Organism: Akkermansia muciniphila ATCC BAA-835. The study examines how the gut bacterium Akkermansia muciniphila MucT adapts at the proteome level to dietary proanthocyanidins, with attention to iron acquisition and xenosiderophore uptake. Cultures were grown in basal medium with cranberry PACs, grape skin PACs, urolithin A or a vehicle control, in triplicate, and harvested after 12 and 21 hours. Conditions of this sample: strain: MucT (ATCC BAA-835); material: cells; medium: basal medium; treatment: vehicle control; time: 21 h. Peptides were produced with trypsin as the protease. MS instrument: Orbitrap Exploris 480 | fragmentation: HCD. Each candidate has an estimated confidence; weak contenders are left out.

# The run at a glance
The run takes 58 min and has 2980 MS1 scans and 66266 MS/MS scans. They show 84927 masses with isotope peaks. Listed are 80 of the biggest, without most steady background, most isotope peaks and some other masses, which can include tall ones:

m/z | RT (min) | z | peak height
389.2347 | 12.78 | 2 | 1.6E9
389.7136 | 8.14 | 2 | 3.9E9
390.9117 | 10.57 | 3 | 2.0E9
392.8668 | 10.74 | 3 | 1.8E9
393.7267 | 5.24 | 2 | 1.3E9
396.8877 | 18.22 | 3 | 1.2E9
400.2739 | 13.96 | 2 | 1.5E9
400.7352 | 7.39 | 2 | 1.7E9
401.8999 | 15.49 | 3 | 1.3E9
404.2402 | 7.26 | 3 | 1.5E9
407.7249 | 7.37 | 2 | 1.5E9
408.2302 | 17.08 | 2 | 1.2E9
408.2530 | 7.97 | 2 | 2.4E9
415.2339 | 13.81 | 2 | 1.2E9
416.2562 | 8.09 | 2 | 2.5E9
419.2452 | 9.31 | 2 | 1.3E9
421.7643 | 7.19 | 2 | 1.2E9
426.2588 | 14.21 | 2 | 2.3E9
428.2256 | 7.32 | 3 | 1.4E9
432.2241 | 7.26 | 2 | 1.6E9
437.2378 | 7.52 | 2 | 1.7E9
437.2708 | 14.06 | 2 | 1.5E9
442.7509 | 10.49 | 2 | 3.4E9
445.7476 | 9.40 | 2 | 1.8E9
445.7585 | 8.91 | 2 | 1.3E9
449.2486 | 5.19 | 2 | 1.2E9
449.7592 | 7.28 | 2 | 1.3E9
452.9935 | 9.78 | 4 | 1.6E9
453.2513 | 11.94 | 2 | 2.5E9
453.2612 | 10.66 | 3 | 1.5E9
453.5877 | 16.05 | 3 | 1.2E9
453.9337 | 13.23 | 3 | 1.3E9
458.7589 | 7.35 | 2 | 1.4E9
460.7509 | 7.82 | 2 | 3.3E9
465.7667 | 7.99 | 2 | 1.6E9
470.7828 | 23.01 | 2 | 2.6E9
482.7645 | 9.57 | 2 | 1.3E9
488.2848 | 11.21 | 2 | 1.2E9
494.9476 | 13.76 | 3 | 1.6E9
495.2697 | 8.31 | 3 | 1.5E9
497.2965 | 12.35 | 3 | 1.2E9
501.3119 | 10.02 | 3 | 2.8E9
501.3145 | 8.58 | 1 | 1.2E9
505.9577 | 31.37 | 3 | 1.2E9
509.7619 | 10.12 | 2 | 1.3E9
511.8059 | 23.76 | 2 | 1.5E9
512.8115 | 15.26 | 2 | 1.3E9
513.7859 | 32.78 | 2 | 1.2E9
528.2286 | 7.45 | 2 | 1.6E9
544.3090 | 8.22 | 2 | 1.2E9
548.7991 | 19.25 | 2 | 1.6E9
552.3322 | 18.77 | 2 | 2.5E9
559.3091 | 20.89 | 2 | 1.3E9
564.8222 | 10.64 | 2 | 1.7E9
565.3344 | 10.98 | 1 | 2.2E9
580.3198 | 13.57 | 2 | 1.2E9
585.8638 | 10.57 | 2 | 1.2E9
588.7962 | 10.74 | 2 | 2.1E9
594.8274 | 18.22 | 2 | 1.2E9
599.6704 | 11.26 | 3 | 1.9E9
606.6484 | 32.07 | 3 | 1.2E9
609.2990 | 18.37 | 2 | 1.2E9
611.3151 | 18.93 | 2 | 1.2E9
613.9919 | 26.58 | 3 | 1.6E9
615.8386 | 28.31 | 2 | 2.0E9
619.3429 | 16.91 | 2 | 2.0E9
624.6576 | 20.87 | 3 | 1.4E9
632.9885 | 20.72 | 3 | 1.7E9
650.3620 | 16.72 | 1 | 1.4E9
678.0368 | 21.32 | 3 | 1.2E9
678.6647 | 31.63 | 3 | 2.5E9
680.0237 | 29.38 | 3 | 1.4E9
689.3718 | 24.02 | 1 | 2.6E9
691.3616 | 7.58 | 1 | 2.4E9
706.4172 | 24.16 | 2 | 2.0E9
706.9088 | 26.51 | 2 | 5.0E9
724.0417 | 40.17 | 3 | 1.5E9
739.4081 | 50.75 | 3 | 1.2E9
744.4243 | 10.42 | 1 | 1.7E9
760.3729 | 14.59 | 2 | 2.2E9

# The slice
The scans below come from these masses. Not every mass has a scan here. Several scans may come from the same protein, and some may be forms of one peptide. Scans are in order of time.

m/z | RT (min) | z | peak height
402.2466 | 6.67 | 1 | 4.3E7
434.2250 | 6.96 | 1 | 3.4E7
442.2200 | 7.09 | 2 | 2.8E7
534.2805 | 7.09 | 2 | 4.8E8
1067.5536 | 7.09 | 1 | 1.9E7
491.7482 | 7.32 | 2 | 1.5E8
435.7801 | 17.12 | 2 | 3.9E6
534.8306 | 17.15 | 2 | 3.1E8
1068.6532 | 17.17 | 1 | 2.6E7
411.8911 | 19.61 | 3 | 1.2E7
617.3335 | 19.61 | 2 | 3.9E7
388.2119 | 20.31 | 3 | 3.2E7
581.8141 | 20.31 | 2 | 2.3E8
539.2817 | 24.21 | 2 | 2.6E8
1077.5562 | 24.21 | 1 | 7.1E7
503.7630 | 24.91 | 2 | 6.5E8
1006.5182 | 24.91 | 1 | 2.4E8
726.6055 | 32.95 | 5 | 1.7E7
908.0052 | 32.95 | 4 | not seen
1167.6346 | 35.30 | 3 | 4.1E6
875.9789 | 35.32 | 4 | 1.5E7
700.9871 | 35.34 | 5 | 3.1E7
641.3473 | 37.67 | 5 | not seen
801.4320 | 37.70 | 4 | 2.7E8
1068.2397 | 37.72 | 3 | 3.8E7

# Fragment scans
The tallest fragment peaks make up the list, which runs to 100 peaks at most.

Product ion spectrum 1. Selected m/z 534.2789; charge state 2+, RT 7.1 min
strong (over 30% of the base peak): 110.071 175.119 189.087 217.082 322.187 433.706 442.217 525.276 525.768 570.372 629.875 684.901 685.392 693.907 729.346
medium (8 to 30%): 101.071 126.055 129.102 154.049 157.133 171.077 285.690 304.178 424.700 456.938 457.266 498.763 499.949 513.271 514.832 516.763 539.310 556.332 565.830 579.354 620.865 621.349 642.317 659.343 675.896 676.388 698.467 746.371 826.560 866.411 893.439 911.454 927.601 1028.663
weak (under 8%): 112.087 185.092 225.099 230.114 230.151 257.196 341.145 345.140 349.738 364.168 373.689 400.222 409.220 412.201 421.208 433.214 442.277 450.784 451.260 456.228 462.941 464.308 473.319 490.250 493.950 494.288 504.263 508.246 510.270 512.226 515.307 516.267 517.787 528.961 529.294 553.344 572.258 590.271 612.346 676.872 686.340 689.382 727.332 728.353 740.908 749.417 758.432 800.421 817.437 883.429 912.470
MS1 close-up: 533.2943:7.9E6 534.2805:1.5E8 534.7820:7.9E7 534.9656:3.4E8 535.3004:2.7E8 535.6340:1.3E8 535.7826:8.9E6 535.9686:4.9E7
Match: ALHSCPQRR (99%)
Protein: Small ribosomal subunit protein uS12 (rpsL, B2UMU4)
Peak assignments: imm. Q 101.071 | imm. H 110.071 | imm. R-17 112.087 | a2 157.133 | y1 175.119 | b3-18 304.178 | b3 322.187 | y6^2 373.689 | b4 409.220 | y7-18^2 433.214 | y7-17^2 433.706 | y7^2 442.217 | y8-17^2 490.250 | y8^2 498.763 | b5 512.226 | precursor-18^2 525.276 | precursor-17^2 525.768 | y4-17 539.310 | y4 556.332 | y5-17 642.317 | y5 659.343 | y6-18 728.353 | y6-17 729.346 | y6 746.371 | y7-17 866.411 | y7 883.429 | b8 893.439
Another precursor seems to contribute: SEQTETTKKPGLRK [z=3] - b2 217.082 | b3 345.140 | y4 473.319 | y5 570.372 | y6 698.467 | y7 826.560

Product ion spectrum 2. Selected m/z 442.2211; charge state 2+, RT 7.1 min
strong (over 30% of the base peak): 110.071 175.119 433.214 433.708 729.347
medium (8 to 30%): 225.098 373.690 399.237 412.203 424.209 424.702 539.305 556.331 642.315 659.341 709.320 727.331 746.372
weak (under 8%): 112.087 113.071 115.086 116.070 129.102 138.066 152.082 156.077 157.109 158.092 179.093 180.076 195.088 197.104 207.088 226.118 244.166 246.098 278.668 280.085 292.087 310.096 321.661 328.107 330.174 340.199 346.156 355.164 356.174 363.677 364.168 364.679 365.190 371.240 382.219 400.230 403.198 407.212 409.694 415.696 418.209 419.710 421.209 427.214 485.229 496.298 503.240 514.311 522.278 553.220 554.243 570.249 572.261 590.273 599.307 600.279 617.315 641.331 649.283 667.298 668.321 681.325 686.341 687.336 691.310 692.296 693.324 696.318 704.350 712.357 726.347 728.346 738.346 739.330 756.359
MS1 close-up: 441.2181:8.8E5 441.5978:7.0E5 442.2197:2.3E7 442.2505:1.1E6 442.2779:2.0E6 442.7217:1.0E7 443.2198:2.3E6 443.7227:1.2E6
Compared with scan 1, this peptide measures about 184.12 Da lighter. The two peak together, so the shorter may have broken off the longer in the ion source. Recurring here: scan 1's y1, y4, y5, y6 and y6^2. Shifted by that mass: scan 1's b4 to 225.098 (b2 here), b5 to 328.107 (b3 here), b8 to 709.320 (b6 here).
Match: HSCPQRR (95%)
Protein: Small ribosomal subunit protein uS12 (rpsL, B2UMU4)
Peak assignments: imm. H 110.071 | imm. R-17 112.087 | y1-18 157.109 | y1-17 158.092 | y1 175.119 | a2 197.104 | b2-18 207.088 | b2 225.098 | int PQ 226.118 | y4^2 278.668 | b3-18 310.096 | y5-17^2 321.661 | b3 328.107 | y5^2 330.174 | b6-18^2 346.156 | b6^2 355.164 | y6^2 373.690 | int PQR 382.219 | precursor-18^2 433.214 | precursor-17^2 433.708 | int CPQR 485.229 | y4-17 539.305 | b5 553.220 | y4 556.331 | y5-17 642.315 | y5 659.341 | a6 681.325 | b6-18 691.310 | b6-17 692.296 | b6 709.320 | y6-17 729.347 | y6 746.372

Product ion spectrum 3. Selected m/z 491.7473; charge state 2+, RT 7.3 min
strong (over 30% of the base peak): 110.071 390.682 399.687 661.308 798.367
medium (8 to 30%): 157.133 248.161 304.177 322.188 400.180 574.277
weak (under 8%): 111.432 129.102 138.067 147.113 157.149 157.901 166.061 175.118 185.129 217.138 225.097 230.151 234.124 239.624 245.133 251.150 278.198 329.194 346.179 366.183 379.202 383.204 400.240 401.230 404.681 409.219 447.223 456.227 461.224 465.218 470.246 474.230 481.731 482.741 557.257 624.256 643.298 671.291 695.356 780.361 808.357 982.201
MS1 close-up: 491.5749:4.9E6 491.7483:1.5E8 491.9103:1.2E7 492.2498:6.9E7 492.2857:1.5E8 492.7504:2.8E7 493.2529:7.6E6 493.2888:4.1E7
Against scan 1, the neutral mass is about 85.06 Da lighter. Shared peaks include that scan's b3, b4 and y1. Moved by the same mass, divided by the ion's charge: scan 1's y5 to 574.277 (y4 here), y6 to 661.308 (y5 here), y7 to 798.367 (y6 here), y7^2 to 399.687 (y6^2 here), y8^2 to 456.227 (y7^2 here).
Match: ALHSC(+71.04)PQR (75%)
Protein: Small ribosomal subunit protein uS12 (rpsL, B2UMU4), if the peptide is right
Peak assignments: imm. H 110.071 | a2 157.133 | y1 175.118 | b2 185.129 | int HS 225.097 | int LH 251.150 | b3-18 304.177 | b3 322.188 | y3-17 383.204 | y6-18^2 390.682 | y6^2 399.687 | b4 409.219 | y7-18^2 447.223 | y7^2 456.227 | precursor-18^2 482.741 | y4-17 557.257 | y4 574.277 | y5-18 643.298 | y5 661.308 | y6-18 780.361 | y6 798.367

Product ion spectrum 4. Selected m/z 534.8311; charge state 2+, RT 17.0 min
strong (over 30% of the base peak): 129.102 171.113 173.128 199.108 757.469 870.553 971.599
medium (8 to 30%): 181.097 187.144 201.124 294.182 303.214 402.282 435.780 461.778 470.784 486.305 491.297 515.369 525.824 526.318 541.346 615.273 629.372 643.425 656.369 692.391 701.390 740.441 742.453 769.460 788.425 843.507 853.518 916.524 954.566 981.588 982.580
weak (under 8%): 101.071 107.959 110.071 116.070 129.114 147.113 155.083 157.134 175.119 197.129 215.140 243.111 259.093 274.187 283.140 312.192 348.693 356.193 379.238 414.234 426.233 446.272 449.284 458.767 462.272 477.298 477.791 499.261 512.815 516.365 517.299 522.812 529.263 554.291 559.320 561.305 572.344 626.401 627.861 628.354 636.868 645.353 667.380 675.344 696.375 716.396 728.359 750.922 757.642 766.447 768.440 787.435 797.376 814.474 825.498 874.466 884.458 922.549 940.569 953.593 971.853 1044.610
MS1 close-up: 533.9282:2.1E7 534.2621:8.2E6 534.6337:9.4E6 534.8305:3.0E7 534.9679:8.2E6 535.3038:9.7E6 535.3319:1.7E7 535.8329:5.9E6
Match: PTINQLVRK (99%)
Protein: Small ribosomal subunit protein uS12 (rpsL, B2UMU4)
Peak assignments: imm. Q 101.071 | y1-18 129.102 | imm. R 129.114 | y1 147.113 | a2 171.113 | b2-18 181.097 | int TI-28 187.144 | int TI-18 197.129 | b2 199.108 | int TI 215.140 | int NQ 243.111 | b3-18 294.182 | y2 303.214 | b3 312.192 | int INQ 356.193 | y6^2 379.238 | y3 402.282 | b4 426.233 | y7^2 435.780 | b8^2 461.778 | y8-18^2 477.298 | y8-17^2 477.791 | y8^2 486.305 | y4 515.369 | precursor-18^2 525.824 | precursor-17^2 526.318 | b5 554.291 | y5-17 626.401 | y5 643.425 | b6 667.380 | y6-17 740.441 | y6 757.469 | b7 766.447 | y7-17 853.518 | y7 870.553 | b8 922.549 | y8-18 953.593 | y8-17 954.566 | y8 971.599
Another precursor seems to contribute: REAEELSAAQEVAAK [z=3] - y5 517.299 | b5 615.273 | y6 645.353 | y7 716.396 | b6 728.359 | y8 787.435 | y9 874.466

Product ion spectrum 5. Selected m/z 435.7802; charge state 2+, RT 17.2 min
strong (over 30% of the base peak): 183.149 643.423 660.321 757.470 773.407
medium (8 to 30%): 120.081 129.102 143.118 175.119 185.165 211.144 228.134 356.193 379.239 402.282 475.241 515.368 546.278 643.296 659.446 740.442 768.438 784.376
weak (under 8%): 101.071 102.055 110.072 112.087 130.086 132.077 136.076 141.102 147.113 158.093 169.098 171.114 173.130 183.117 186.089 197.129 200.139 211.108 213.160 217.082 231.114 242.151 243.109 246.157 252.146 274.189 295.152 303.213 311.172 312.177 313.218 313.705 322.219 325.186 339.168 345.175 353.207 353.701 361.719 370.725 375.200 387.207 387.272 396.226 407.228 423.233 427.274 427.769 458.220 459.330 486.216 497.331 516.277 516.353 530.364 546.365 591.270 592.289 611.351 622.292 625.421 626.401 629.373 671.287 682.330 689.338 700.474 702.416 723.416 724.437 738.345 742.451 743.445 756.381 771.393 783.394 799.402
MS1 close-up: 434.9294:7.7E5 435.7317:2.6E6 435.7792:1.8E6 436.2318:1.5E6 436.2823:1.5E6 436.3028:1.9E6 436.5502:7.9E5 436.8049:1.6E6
Relative to scan 4, this peptide measures about 198.10 Da lighter. Recurring here: scan 4's y1, y2, y3, y4, y5, y6 and y6^2. Shifted by that mass: that scan's b4 to 228.134 (b2 here), b5 to 356.193 (b3 here), b8 to 724.437 (b6 here).
Match: INQLVRK (99%)
Protein: Small ribosomal subunit protein uS12 (rpsL, B2UMU4)
Peak assignments: imm. Q 101.071 | imm. R-17 112.087 | y1-18 129.102 | y1-17 130.086 | y1 147.113 | a2 200.139 | b2-17 211.108 | b2 228.134 | y2 303.213 | y5-17^2 313.705 | y5^2 322.219 | b3-17 339.168 | b3 356.193 | y6-17^2 370.725 | y6^2 379.239 | y3 402.282 | precursor-17^2 427.274 | y4 515.368 | y5-17 626.401 | y5 643.423 | b6 724.437 | y6-17 740.442 | y6 757.470

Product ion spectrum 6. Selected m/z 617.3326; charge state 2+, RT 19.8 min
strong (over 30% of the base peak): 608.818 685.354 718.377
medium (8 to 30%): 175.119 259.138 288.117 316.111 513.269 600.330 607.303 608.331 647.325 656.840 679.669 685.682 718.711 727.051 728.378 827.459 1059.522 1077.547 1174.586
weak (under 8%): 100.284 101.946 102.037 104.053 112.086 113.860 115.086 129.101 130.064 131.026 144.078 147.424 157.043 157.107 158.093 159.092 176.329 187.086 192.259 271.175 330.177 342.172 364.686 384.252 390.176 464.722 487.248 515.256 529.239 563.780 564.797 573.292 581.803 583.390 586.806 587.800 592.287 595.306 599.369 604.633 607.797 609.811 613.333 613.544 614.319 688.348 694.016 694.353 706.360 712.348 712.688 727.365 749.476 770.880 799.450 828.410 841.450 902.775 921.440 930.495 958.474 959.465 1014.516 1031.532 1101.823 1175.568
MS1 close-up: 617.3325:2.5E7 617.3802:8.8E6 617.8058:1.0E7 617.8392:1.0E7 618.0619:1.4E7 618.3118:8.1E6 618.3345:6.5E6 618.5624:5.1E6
Match: RGVC(+71.04)LQVMTR (70%)
Protein: Small ribosomal subunit protein uS12 (rpsL, B2UMU4), if the peptide is right
Peak assignments: imm. M 104.053 | imm. R-17 112.086 | y1-18 157.107 | y1-17 158.093 | y1 175.119 | y2-17 259.138 | y3-17 390.176 | b4 487.248 | b5 600.330 | precursor-18^2 608.331 | precursor-17^2 608.818 | b6 728.378 | b7 827.459 | y9 1077.547

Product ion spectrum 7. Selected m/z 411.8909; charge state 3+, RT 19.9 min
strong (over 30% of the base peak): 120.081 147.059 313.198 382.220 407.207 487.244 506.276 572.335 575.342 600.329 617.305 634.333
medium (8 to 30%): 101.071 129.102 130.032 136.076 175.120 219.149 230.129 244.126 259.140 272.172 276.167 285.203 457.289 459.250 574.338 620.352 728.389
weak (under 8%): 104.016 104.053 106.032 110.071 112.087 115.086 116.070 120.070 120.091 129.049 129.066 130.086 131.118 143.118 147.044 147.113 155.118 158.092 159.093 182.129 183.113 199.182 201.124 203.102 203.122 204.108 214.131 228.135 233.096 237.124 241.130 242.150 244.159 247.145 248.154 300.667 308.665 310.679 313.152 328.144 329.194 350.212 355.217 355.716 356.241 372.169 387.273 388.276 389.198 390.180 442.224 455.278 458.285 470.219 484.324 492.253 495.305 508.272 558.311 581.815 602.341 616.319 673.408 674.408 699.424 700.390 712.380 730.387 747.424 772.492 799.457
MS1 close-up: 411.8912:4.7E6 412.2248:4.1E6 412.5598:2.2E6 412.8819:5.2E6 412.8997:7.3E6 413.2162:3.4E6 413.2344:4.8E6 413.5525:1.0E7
Match: RGVC(+71.04)LQVMTR (90%)
Protein: Small ribosomal subunit protein uS12 (rpsL, B2UMU4)
Peak assignments: imm. Q 101.071 | imm. M 104.053 | imm. R-17 112.087 | y1-17 158.092 | y1 175.120 | y3^2 204.108 | b2 214.131 | int QV 228.135 | int MT 233.096 | int LQ 242.150 | b4^2 244.126 | y2-17 259.140 | y2 276.167 | a3 285.203 | b5^2 300.667 | y5-18^2 308.665 | b3 313.198 | y3-18 389.198 | y3-17 390.180 | y3 407.207 | a4 459.250 | b4-17 470.219 | b4 487.244 | y4 506.276 | a5 572.335 | b5 600.329 | y5-18 616.319 | y5-17 617.305 | y5 634.333 | a6 700.390 | b6 728.389 | y6-17 730.387 | y6 747.424

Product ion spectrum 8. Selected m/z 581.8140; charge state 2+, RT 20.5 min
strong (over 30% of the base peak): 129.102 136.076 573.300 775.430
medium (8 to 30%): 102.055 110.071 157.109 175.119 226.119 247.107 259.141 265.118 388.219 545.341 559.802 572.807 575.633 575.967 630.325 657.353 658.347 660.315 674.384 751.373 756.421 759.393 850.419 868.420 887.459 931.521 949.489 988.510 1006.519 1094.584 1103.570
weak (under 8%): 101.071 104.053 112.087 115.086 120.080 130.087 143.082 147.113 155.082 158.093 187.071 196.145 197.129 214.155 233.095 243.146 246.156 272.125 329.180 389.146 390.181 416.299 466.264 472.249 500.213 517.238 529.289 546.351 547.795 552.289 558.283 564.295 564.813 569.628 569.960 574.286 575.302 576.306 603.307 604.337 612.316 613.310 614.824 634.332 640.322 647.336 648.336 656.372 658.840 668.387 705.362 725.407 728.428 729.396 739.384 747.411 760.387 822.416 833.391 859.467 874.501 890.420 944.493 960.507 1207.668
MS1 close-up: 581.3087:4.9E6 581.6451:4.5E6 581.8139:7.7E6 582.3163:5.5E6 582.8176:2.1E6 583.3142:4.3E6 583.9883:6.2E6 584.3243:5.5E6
Against scan 7, this peptide measures about 71.04 Da lighter. The peaks in common include scan 7's y1, y5 and y6. Moved by the same mass: scan 7's b5 to 529.289, b6 to 657.353.
Match: RGVCLQVMTR (99%)
Protein: Small ribosomal subunit protein uS12 (rpsL, B2UMU4)
Peak assignments: imm. Q 101.071 | imm. M 104.053 | imm. R-17 112.087 | y1-18 157.109 | y1-17 158.093 | y1 175.119 | y2-17 259.141 | b6^2 329.180 | y3-17 390.181 | b5 529.289 | precursor-18^2 572.807 | precursor-17^2 573.300 | y5 634.332 | b6-17 640.322 | b6 657.353 | a7 728.428 | y6-18 729.396 | b7-17 739.384 | y6 747.411 | b7 756.421 | y7-17 833.391 | y7 850.419 | a8 859.467 | b8 887.459 | y8 949.489 | a9 960.507 | b9 988.510 | y9 1006.519
Another precursor seems to contribute: EYNKIYGVTEERLK [z=3] - y1 147.113 | y3 416.299 | y4 545.341 | b5 648.336 | y5 674.384 | y6 775.430 | b7 868.420 | y7 874.501 | y8 931.521 | y9 1094.584 | y10 1207.668

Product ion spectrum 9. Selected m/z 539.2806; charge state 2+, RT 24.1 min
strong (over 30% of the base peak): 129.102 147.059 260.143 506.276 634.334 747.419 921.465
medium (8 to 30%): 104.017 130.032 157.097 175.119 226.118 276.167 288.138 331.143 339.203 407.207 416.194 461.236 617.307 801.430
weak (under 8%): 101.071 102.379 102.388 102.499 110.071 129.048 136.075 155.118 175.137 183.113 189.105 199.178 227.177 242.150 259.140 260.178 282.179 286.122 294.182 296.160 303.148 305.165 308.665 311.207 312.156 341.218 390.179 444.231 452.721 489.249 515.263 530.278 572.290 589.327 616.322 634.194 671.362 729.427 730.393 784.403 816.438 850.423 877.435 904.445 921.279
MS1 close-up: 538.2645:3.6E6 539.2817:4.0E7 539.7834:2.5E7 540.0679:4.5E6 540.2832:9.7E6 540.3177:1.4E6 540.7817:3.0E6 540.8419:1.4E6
Relative to scan 7, the neutral mass is about 156.10 Da lighter. Recurring here: that scan's y1, y2, y3, y4, y5 and y6. Moved by the same mass: that scan's b3 to 157.097 (b2 here), b4 to 331.143 (b3 here), b5 to 444.231 (b4 here), b6 to 572.290 (b5 here).
Match: GVC(+71.04)LQVMTR (90%)
Protein: Small ribosomal subunit protein uS12 (rpsL, B2UMU4)
Peak assignments: imm. Q 101.071 | a2 129.102 | b2 157.097 | y1 175.119 | int LQ 242.150 | y2-17 259.140 | int C(+71.04)L-28 260.143 | y2 276.167 | int C(+71.04)L 288.138 | a3 303.148 | y5-18^2 308.665 | b3 331.143 | int LQV 341.218 | y3-17 390.179 | y3 407.207 | int C(+71.04)LQ 416.194 | b4 444.231 | y7-17^2 452.721 | y7^2 461.236 | y4-17 489.249 | y4 506.276 | int VC(+71.04)LQ 515.263 | precursor-18^2 530.278 | b5 572.290 | y5-18 616.322 | y5-17 617.307 | y5 634.334 | y6-17 730.393 | y6 747.419 | y7-17 904.445 | y7 921.465

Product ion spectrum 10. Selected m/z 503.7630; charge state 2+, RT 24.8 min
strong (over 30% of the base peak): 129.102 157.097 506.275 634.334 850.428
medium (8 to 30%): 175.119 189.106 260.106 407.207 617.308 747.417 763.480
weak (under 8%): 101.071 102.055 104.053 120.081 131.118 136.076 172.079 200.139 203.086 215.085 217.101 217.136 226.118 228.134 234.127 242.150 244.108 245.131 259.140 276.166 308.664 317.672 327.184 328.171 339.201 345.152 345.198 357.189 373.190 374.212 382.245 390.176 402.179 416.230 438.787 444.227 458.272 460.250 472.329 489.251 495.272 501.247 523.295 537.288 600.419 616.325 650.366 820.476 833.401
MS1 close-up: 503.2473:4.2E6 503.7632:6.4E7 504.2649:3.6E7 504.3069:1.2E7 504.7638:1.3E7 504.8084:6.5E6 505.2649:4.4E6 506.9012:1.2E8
Against scan 9, the neutral mass is about 71.04 Da lighter. Shared peaks include scan 9's b2, y1, y2, y3, y4, y5 and y6. Moved by the same mass: scan 9's b3 to 260.106, b4 to 373.190, b5 to 501.247, y7 to 850.428.
Match: GVCLQVMTR (99%)
Protein: Small ribosomal subunit protein uS12 (rpsL, B2UMU4)
Peak assignments: imm. Q 101.071 | imm. M 104.053 | a2 129.102 | b2 157.097 | y1 175.119 | int CL-28 189.106 | int QV-28 200.139 | int VC 203.086 | int CL 217.101 | int QV 228.134 | int LQ 242.150 | y4-17^2 245.131 | y2-17 259.140 | b3 260.106 | y2 276.166 | y5-18^2 308.664 | y5^2 317.672 | a4 345.198 | b4 373.190 | y6^2 374.212 | y3 407.207 | int VCLQ 444.227 | y4-17 489.251 | b5 501.247 | y4 506.275 | y5-18 616.325 | y5-17 617.308 | y5 634.334 | y6 747.417 | y7-17 833.401 | y7 850.428

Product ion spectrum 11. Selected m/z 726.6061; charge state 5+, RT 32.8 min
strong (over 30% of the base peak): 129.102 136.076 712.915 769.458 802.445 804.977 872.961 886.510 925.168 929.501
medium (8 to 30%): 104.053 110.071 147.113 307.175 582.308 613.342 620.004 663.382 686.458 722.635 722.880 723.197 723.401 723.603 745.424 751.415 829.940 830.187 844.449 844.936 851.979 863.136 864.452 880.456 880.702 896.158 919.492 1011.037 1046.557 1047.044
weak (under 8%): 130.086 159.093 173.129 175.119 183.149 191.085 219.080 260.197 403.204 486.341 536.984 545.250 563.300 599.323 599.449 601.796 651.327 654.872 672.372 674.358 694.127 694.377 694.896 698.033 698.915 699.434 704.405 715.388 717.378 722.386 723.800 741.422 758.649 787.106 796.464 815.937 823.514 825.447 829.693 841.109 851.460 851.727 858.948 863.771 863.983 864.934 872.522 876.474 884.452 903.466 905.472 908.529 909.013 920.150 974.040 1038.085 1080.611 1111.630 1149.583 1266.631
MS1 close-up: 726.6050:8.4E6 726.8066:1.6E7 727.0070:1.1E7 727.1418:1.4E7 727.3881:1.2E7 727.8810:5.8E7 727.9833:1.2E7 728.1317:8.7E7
Match: KVAKVRLTNGEEVIAYIGGEGHNLQEHSIVLVR (90%)
Protein: Small ribosomal subunit protein uS12 (rpsL, B2UMU4)
Peak assignments: imm. H 110.071 | imm. Y 136.076 | y1 175.119 | y4 486.341 | b15^3 536.984 | y15^3 563.300 | y16^3 582.308 | y17^3 620.004 | b12-17^2 654.872 | b12^2 663.382 | y18^3 674.358 | y6 686.458 | y19^3 698.033 | b13-17^2 704.405 | b13^2 712.915 | precursor-17^5 723.197 | precursor-17^5 M+1 723.401 | precursor-17^5 M+2 723.603 | precursor-17^5 M+3 723.800 | y13^2 751.415 | b14^2 769.458 | b15-17^2 796.464 | b15^2 804.977 | y14^2 815.937 | y7 823.514 | y15^2 844.449 | y16-17^2 864.452 | y16^2 872.961 | b16^2 886.510 | y17^2 929.501 | y18^2 1011.037 | y19^2 1046.557 | y9 1080.611

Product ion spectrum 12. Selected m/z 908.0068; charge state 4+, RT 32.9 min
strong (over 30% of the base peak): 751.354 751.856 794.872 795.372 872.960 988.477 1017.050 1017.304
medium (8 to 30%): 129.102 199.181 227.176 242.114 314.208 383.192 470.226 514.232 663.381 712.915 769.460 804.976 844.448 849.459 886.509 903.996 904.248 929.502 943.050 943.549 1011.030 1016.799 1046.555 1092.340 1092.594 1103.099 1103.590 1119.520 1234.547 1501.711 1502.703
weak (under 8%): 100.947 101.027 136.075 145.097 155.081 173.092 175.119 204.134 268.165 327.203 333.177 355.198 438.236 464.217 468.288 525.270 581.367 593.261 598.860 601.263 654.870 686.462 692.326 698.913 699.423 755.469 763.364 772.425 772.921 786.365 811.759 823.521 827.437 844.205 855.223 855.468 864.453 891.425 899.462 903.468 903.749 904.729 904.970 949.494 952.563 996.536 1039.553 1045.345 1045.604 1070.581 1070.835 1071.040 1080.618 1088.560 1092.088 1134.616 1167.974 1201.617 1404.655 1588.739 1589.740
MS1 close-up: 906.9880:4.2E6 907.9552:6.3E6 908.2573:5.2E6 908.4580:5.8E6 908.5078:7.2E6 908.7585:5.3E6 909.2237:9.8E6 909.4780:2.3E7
Same neutral mass as scan 11, in a different charge state and at about the same time. Shared peaks include scan 11's y6, y7, y9, y15^2, y16^2, y17^2, y18^2 and y19^2.
Match: KVAKVRLTNGEEVIAYIGGEGHNLQEHSIVLVR (90%)
Protein: Small ribosomal subunit protein uS12 (rpsL, B2UMU4)
Peak assignments: imm. Y 136.075 | y1 175.119 | b11^2 598.860 | b12-17^2 654.870 | b12^2 663.381 | y6 686.462 | b13^2 712.915 | b14^2 769.460 | b15^2 804.976 | y7 823.521 | y15^2 844.448 | y16-17^2 864.453 | y16^2 872.960 | b16^2 886.509 | precursor-17^4 903.749 | precursor-17^4 M+1 903.996 | precursor-17^4 M+2 904.248 | y17^2 929.502 | b17^2 943.050 | b17^2 M+1 943.549 | y8 952.563 | y18^2 1011.030 | y19^2 1046.555 | y9 1080.618 | y20^2 1103.099 | y31^3 1134.616
Another precursor seems to contribute: IISPGIDMPGAAVEMEGK [z=2] - y2 204.134 | b2 227.176 | b3 314.208 | y3 333.177 | y4 464.217 | b6 581.367 | y5 593.261 | y6 692.326 | y7 763.364 | b8 827.437 | y9 891.425 | y10 988.477 | y11 1119.520 | y12 1234.547 | y14 1404.655 | y15 1501.711 | y16 1588.739

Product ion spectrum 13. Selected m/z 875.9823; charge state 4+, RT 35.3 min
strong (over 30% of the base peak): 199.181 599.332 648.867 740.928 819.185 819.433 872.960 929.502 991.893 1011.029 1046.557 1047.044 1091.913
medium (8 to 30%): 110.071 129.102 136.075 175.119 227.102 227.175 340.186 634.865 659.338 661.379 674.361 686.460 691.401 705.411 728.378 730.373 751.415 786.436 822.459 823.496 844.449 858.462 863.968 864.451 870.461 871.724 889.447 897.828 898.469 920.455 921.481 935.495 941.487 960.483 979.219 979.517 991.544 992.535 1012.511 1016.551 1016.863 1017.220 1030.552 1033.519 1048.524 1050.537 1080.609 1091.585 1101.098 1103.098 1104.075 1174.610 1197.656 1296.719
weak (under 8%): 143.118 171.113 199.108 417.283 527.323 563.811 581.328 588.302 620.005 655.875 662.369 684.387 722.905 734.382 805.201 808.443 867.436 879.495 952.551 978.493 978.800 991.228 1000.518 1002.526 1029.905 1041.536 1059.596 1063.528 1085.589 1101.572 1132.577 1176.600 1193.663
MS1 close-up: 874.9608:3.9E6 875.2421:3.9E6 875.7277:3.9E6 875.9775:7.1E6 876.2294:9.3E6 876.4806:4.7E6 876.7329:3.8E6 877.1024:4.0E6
Compared with scan 11, this peptide measures about 128.09 Da lighter. The peaks in common include that scan's y13^2, y15^2, y16^2, y17^2, y17^3, y18^2, y18^3 and y19^2. Shifted by that mass, divided by the ion's charge: that scan's b12^2 to 599.332 (b11^2 here), b13^2 to 648.867 (b12^2 here), b14^2 to 705.411 (b13^2 here), b15^2 to 740.928 (b14^2 here), b16^2 to 822.459 (b15^2 here).
Match: VAKVRLTNGEEVIAYIGGEGHNLQEHSIVLVR (90%)
Protein: Small ribosomal subunit protein uS12 (rpsL, B2UMU4)
Peak assignments: imm. H 110.071 | imm. Y 136.075 | a2 143.118 | b2 171.113 | y1 175.119 | b11^2 599.332 | y17^3 620.005 | b12^2 648.867 | y18^3 674.361 | y6 686.460 | b13^2 705.411 | y12^2 722.905 | b14^2 740.928 | y13^2 751.415 | b15^2 822.459 | y15^2 844.449 | y16-17^2 864.451 | precursor-17^4 871.724 | y16^2 872.960 | y17^2 929.502 | y8 952.551 | b19-18^2 991.544 | y18-17^2 1002.526 | y18^2 1011.029 | y19^2 1046.557 | y9 1080.609 | y20^2 1103.098 | b11 1197.656 | b12 1296.719

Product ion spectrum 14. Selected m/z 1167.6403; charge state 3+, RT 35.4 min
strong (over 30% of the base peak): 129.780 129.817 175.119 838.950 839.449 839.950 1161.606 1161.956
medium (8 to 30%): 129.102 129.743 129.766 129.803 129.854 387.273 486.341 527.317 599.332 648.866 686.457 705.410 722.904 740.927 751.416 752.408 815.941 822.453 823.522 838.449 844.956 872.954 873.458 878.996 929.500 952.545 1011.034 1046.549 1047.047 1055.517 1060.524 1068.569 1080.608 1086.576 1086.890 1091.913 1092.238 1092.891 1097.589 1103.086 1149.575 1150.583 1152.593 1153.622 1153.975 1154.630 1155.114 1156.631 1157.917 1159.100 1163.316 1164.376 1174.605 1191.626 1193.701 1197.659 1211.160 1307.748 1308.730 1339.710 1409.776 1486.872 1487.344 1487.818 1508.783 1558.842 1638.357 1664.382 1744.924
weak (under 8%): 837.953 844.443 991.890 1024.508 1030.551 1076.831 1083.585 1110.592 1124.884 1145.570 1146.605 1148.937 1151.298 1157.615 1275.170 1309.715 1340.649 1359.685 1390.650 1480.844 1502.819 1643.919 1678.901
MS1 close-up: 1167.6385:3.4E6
Same neutral mass as scan 13, in a different charge state and at about the same time. The peaks in common include that scan's y12^2, y13^2, y15^2, y16^2, y17^2, y18^2, y19^2 and y20^2.
Match: VAKVRLTNGEEVIAYIGGEGHNLQEHSIVLVR (99%)
Protein: Small ribosomal subunit protein uS12 (rpsL, B2UMU4)
Peak assignments: y1 175.119 | y3 387.273 | y4 486.341 | b11^2 599.332 | b12^2 648.866 | y6 686.457 | b13^2 705.410 | y12^2 722.904 | b14^2 740.927 | y13^2 751.416 | y14^2 815.941 | b15^2 822.453 | y7 823.522 | y15^2 844.443 | y16^2 872.954 | y16^2 M+1 873.458 | b16^2 878.996 | y17^2 929.500 | y8 952.545 | y18^2 1011.034 | y19^2 1046.549 | y19^2 M+1 1047.047 | y9 1080.608 | b21^2 1097.589 | y20^2 1103.086 | precursor-17^3 1161.956 | y10 1193.701 | b11 1197.659 | b23^2 1211.160 | b24^2 1275.170 | y11 1307.748 | b25^2 1339.710 | b14 1480.844 | b15 1643.919 | y16 1744.924

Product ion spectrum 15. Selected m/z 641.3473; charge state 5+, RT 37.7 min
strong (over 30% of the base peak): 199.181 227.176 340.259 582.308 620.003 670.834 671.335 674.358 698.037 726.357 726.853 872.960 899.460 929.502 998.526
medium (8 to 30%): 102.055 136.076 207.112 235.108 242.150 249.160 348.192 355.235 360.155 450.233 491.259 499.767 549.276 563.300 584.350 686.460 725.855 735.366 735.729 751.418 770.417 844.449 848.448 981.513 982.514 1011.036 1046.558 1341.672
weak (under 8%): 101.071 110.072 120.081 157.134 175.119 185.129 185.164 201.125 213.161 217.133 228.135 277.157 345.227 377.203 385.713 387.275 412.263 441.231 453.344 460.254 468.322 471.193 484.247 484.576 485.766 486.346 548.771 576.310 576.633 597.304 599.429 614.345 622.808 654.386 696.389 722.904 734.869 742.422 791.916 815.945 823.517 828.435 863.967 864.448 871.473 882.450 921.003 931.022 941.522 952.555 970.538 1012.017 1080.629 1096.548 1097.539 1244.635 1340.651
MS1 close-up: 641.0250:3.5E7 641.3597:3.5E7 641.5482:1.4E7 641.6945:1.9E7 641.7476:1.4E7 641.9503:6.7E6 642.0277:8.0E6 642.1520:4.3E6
Compared with scan 14, this peptide measures about 298.20 Da lighter. Recurring here: scan 14's y12^2, y13^2, y14^2, y15^2, y16^2, y17^2, y18^2 and y19^2. Shifted by that mass, divided by the ion's charge: that scan's b11 to 899.460 (b8 here), b11^2 to 450.233 (b8^2 here), b12^2 to 499.767 (b9^2 here).
Match: VRLTNGEEVIAYIGGEGHNLQEHSIVLVR (99%)
Protein: Small ribosomal subunit protein uS12 (rpsL, B2UMU4)
Peak assignments: imm. Q 101.071 | imm. E 102.055 | imm. H 110.072 | b2-17^2 120.081 | imm. Y 136.076 | int IA-28 157.134 | y1 175.119 | int IA 185.129 | int VI-28 185.164 | int SI 201.125 | int AY-28 207.112 | int VI 213.161 | int NL 228.135 | int AY 235.108 | int LQ 242.150 | int YI-28 249.160 | int YI 277.157 | int IAY 348.192 | b7-17^2 377.203 | b7^2 385.713 | y3 387.275 | y7^2 412.263 | b8-18^2 441.231 | b8^2 450.233 | y4 486.346 | b9-17^2 491.259 | b9^2 499.767 | y15^3 563.300 | y16^3 582.308 | b5 584.350 | y5 599.429 | y17^3 620.003 | y11^2 654.386 | y18^3 674.358 | y6 686.460 | y19^3 698.037 | y12^2 722.904 | y20^3 735.729 | y13-18^2 742.422 | y13^2 751.418 | b7 770.417 | y14^2 815.945 | y7 823.517 | y15^2 844.449 | y16-17^2 864.448 | y16^2 872.960 | b8 899.460 | y17^2 929.502 | y8 952.555 | a9 970.538 | b9-17 981.513 | b9-17 M+1 982.514 | b9 998.526 | y18^2 1011.036 | y19^2 1046.558 | y9 1080.629
Another precursor seems to contribute: LILIQPFDPSTVHDIGR [z=3] - b2 227.176 | b3 340.259 | y3 345.227 | b4 453.344 | y4 460.254

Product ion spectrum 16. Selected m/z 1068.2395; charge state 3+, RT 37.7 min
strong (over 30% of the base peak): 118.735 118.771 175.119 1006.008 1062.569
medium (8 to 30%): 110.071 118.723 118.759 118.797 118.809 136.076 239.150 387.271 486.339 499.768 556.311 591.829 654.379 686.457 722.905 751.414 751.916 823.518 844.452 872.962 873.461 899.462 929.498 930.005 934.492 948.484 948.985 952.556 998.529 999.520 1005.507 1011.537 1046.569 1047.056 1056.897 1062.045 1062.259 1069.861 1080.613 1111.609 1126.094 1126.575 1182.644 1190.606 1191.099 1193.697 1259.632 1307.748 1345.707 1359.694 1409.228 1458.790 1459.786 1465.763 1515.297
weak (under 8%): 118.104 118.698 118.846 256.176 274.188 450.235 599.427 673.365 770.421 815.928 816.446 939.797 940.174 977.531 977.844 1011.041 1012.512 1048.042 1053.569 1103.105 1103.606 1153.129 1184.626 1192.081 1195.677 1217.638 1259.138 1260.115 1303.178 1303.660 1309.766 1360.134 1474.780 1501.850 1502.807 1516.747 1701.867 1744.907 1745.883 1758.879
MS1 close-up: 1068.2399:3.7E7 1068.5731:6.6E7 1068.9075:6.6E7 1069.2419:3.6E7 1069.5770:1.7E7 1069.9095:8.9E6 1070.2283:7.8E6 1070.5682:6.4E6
Same neutral mass as scan 15, in a different charge state and at about the same time. Shared peaks include scan 15's y12^2, y13^2, y14^2, y15^2, y16^2, y17^2, y18^2 and y19^2.
Match: VRLTNGEEVIAYIGGEGHNLQEHSIVLVR (99%)
Protein: Small ribosomal subunit protein uS12 (rpsL, B2UMU4)
Peak assignments: imm. H 110.071 | imm. Y 136.076 | y1 175.119 | b2-17 239.150 | b2 256.176 | y2 274.188 | y3 387.271 | b8^2 450.235 | y4 486.339 | b9^2 499.768 | b10^2 556.311 | b11^2 591.829 | y5 599.427 | y11^2 654.379 | b12^2 673.365 | y6 686.457 | y12^2 722.905 | y13^2 751.414 | y13^2 M+1 751.916 | b7 770.421 | y14^2 815.928 | y7 823.518 | y15^2 844.452 | y16^2 872.962 | y16^2 M+1 873.461 | b8 899.462 | y17^2 929.498 | y17^2 M+1 930.005 | b18^2 948.484 | b18^2 M+1 948.985 | y8 952.556 | b9 998.529 | b19^2 1005.507 | b19^2 M+1 1006.008 | y18^2 1011.041 | y18^2 M+1 1011.537 | y19^2 1046.569 | b20^2 1062.045 | precursor-17^3 1062.569 | y9 1080.613 | y20^2 1103.105 | y20^2 M+1 1103.606 | b10 1111.609 | b21^2 1126.094 | b11 1182.644 | b22^2 1190.606 | b22^2 M+1 1191.099 | y10 1193.697 | b23^2 1259.138 | b23^2 M+1 1259.632 | y11 1307.748 | b12 1345.707 | y26-17^2 1409.228 | b13 1458.790 | b13 M+1 1459.786 | y27-17^2 1465.763 | y13 1501.850 | b16 1701.867 | y16 1744.907 | b17 1758.879

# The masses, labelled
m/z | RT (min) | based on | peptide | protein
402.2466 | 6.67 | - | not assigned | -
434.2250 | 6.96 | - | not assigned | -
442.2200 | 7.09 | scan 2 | HSCPQRR | rpsL
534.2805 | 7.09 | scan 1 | ALHSCPQRR | rpsL
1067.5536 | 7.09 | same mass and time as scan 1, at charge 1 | ALHSCPQRR | rpsL
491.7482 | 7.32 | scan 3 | ALHSC(+71.04)PQR (uncertain) | rpsL, if the peptide is right
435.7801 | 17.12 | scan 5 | INQLVRK | rpsL
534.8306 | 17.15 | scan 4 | PTINQLVRK | rpsL
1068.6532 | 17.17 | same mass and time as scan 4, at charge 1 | PTINQLVRK | rpsL
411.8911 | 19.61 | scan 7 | RGVC(+71.04)LQVMTR | rpsL
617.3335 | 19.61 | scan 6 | RGVC(+71.04)LQVMTR (uncertain) | rpsL, if the peptide is right
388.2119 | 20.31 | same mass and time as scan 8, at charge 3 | RGVCLQVMTR | rpsL
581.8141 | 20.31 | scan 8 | RGVCLQVMTR | rpsL
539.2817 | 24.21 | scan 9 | GVC(+71.04)LQVMTR | rpsL
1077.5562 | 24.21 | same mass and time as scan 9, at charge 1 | GVC(+71.04)LQVMTR | rpsL
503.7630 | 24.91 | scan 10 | GVCLQVMTR | rpsL
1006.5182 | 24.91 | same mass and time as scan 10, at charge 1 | GVCLQVMTR | rpsL
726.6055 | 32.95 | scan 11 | KVAKVRLTNGEEVIAYIGGEGHNLQEHSIVLVR | rpsL
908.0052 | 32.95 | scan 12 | KVAKVRLTNGEEVIAYIGGEGHNLQEHSIVLVR | rpsL
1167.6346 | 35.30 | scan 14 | VAKVRLTNGEEVIAYIGGEGHNLQEHSIVLVR | rpsL
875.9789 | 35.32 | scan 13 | VAKVRLTNGEEVIAYIGGEGHNLQEHSIVLVR | rpsL
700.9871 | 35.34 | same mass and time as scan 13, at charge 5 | VAKVRLTNGEEVIAYIGGEGHNLQEHSIVLVR | rpsL
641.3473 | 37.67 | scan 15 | VRLTNGEEVIAYIGGEGHNLQEHSIVLVR | rpsL
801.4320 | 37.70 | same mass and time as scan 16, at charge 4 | VRLTNGEEVIAYIGGEGHNLQEHSIVLVR | rpsL
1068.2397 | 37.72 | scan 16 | VRLTNGEEVIAYIGGEGHNLQEHSIVLVR | rpsL

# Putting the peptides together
- Scans 1, 2, 4, 5, 7, 8, 9, 10, 11, 12, 13, 14, 15 and 16: 9 peptides of Small ribosomal subunit protein uS12 (rpsL, B2UMU4). These scans cover residues 2-10, 23-40 and 51-83 of its 127 residues. Scans 3 and 6 may belong here too.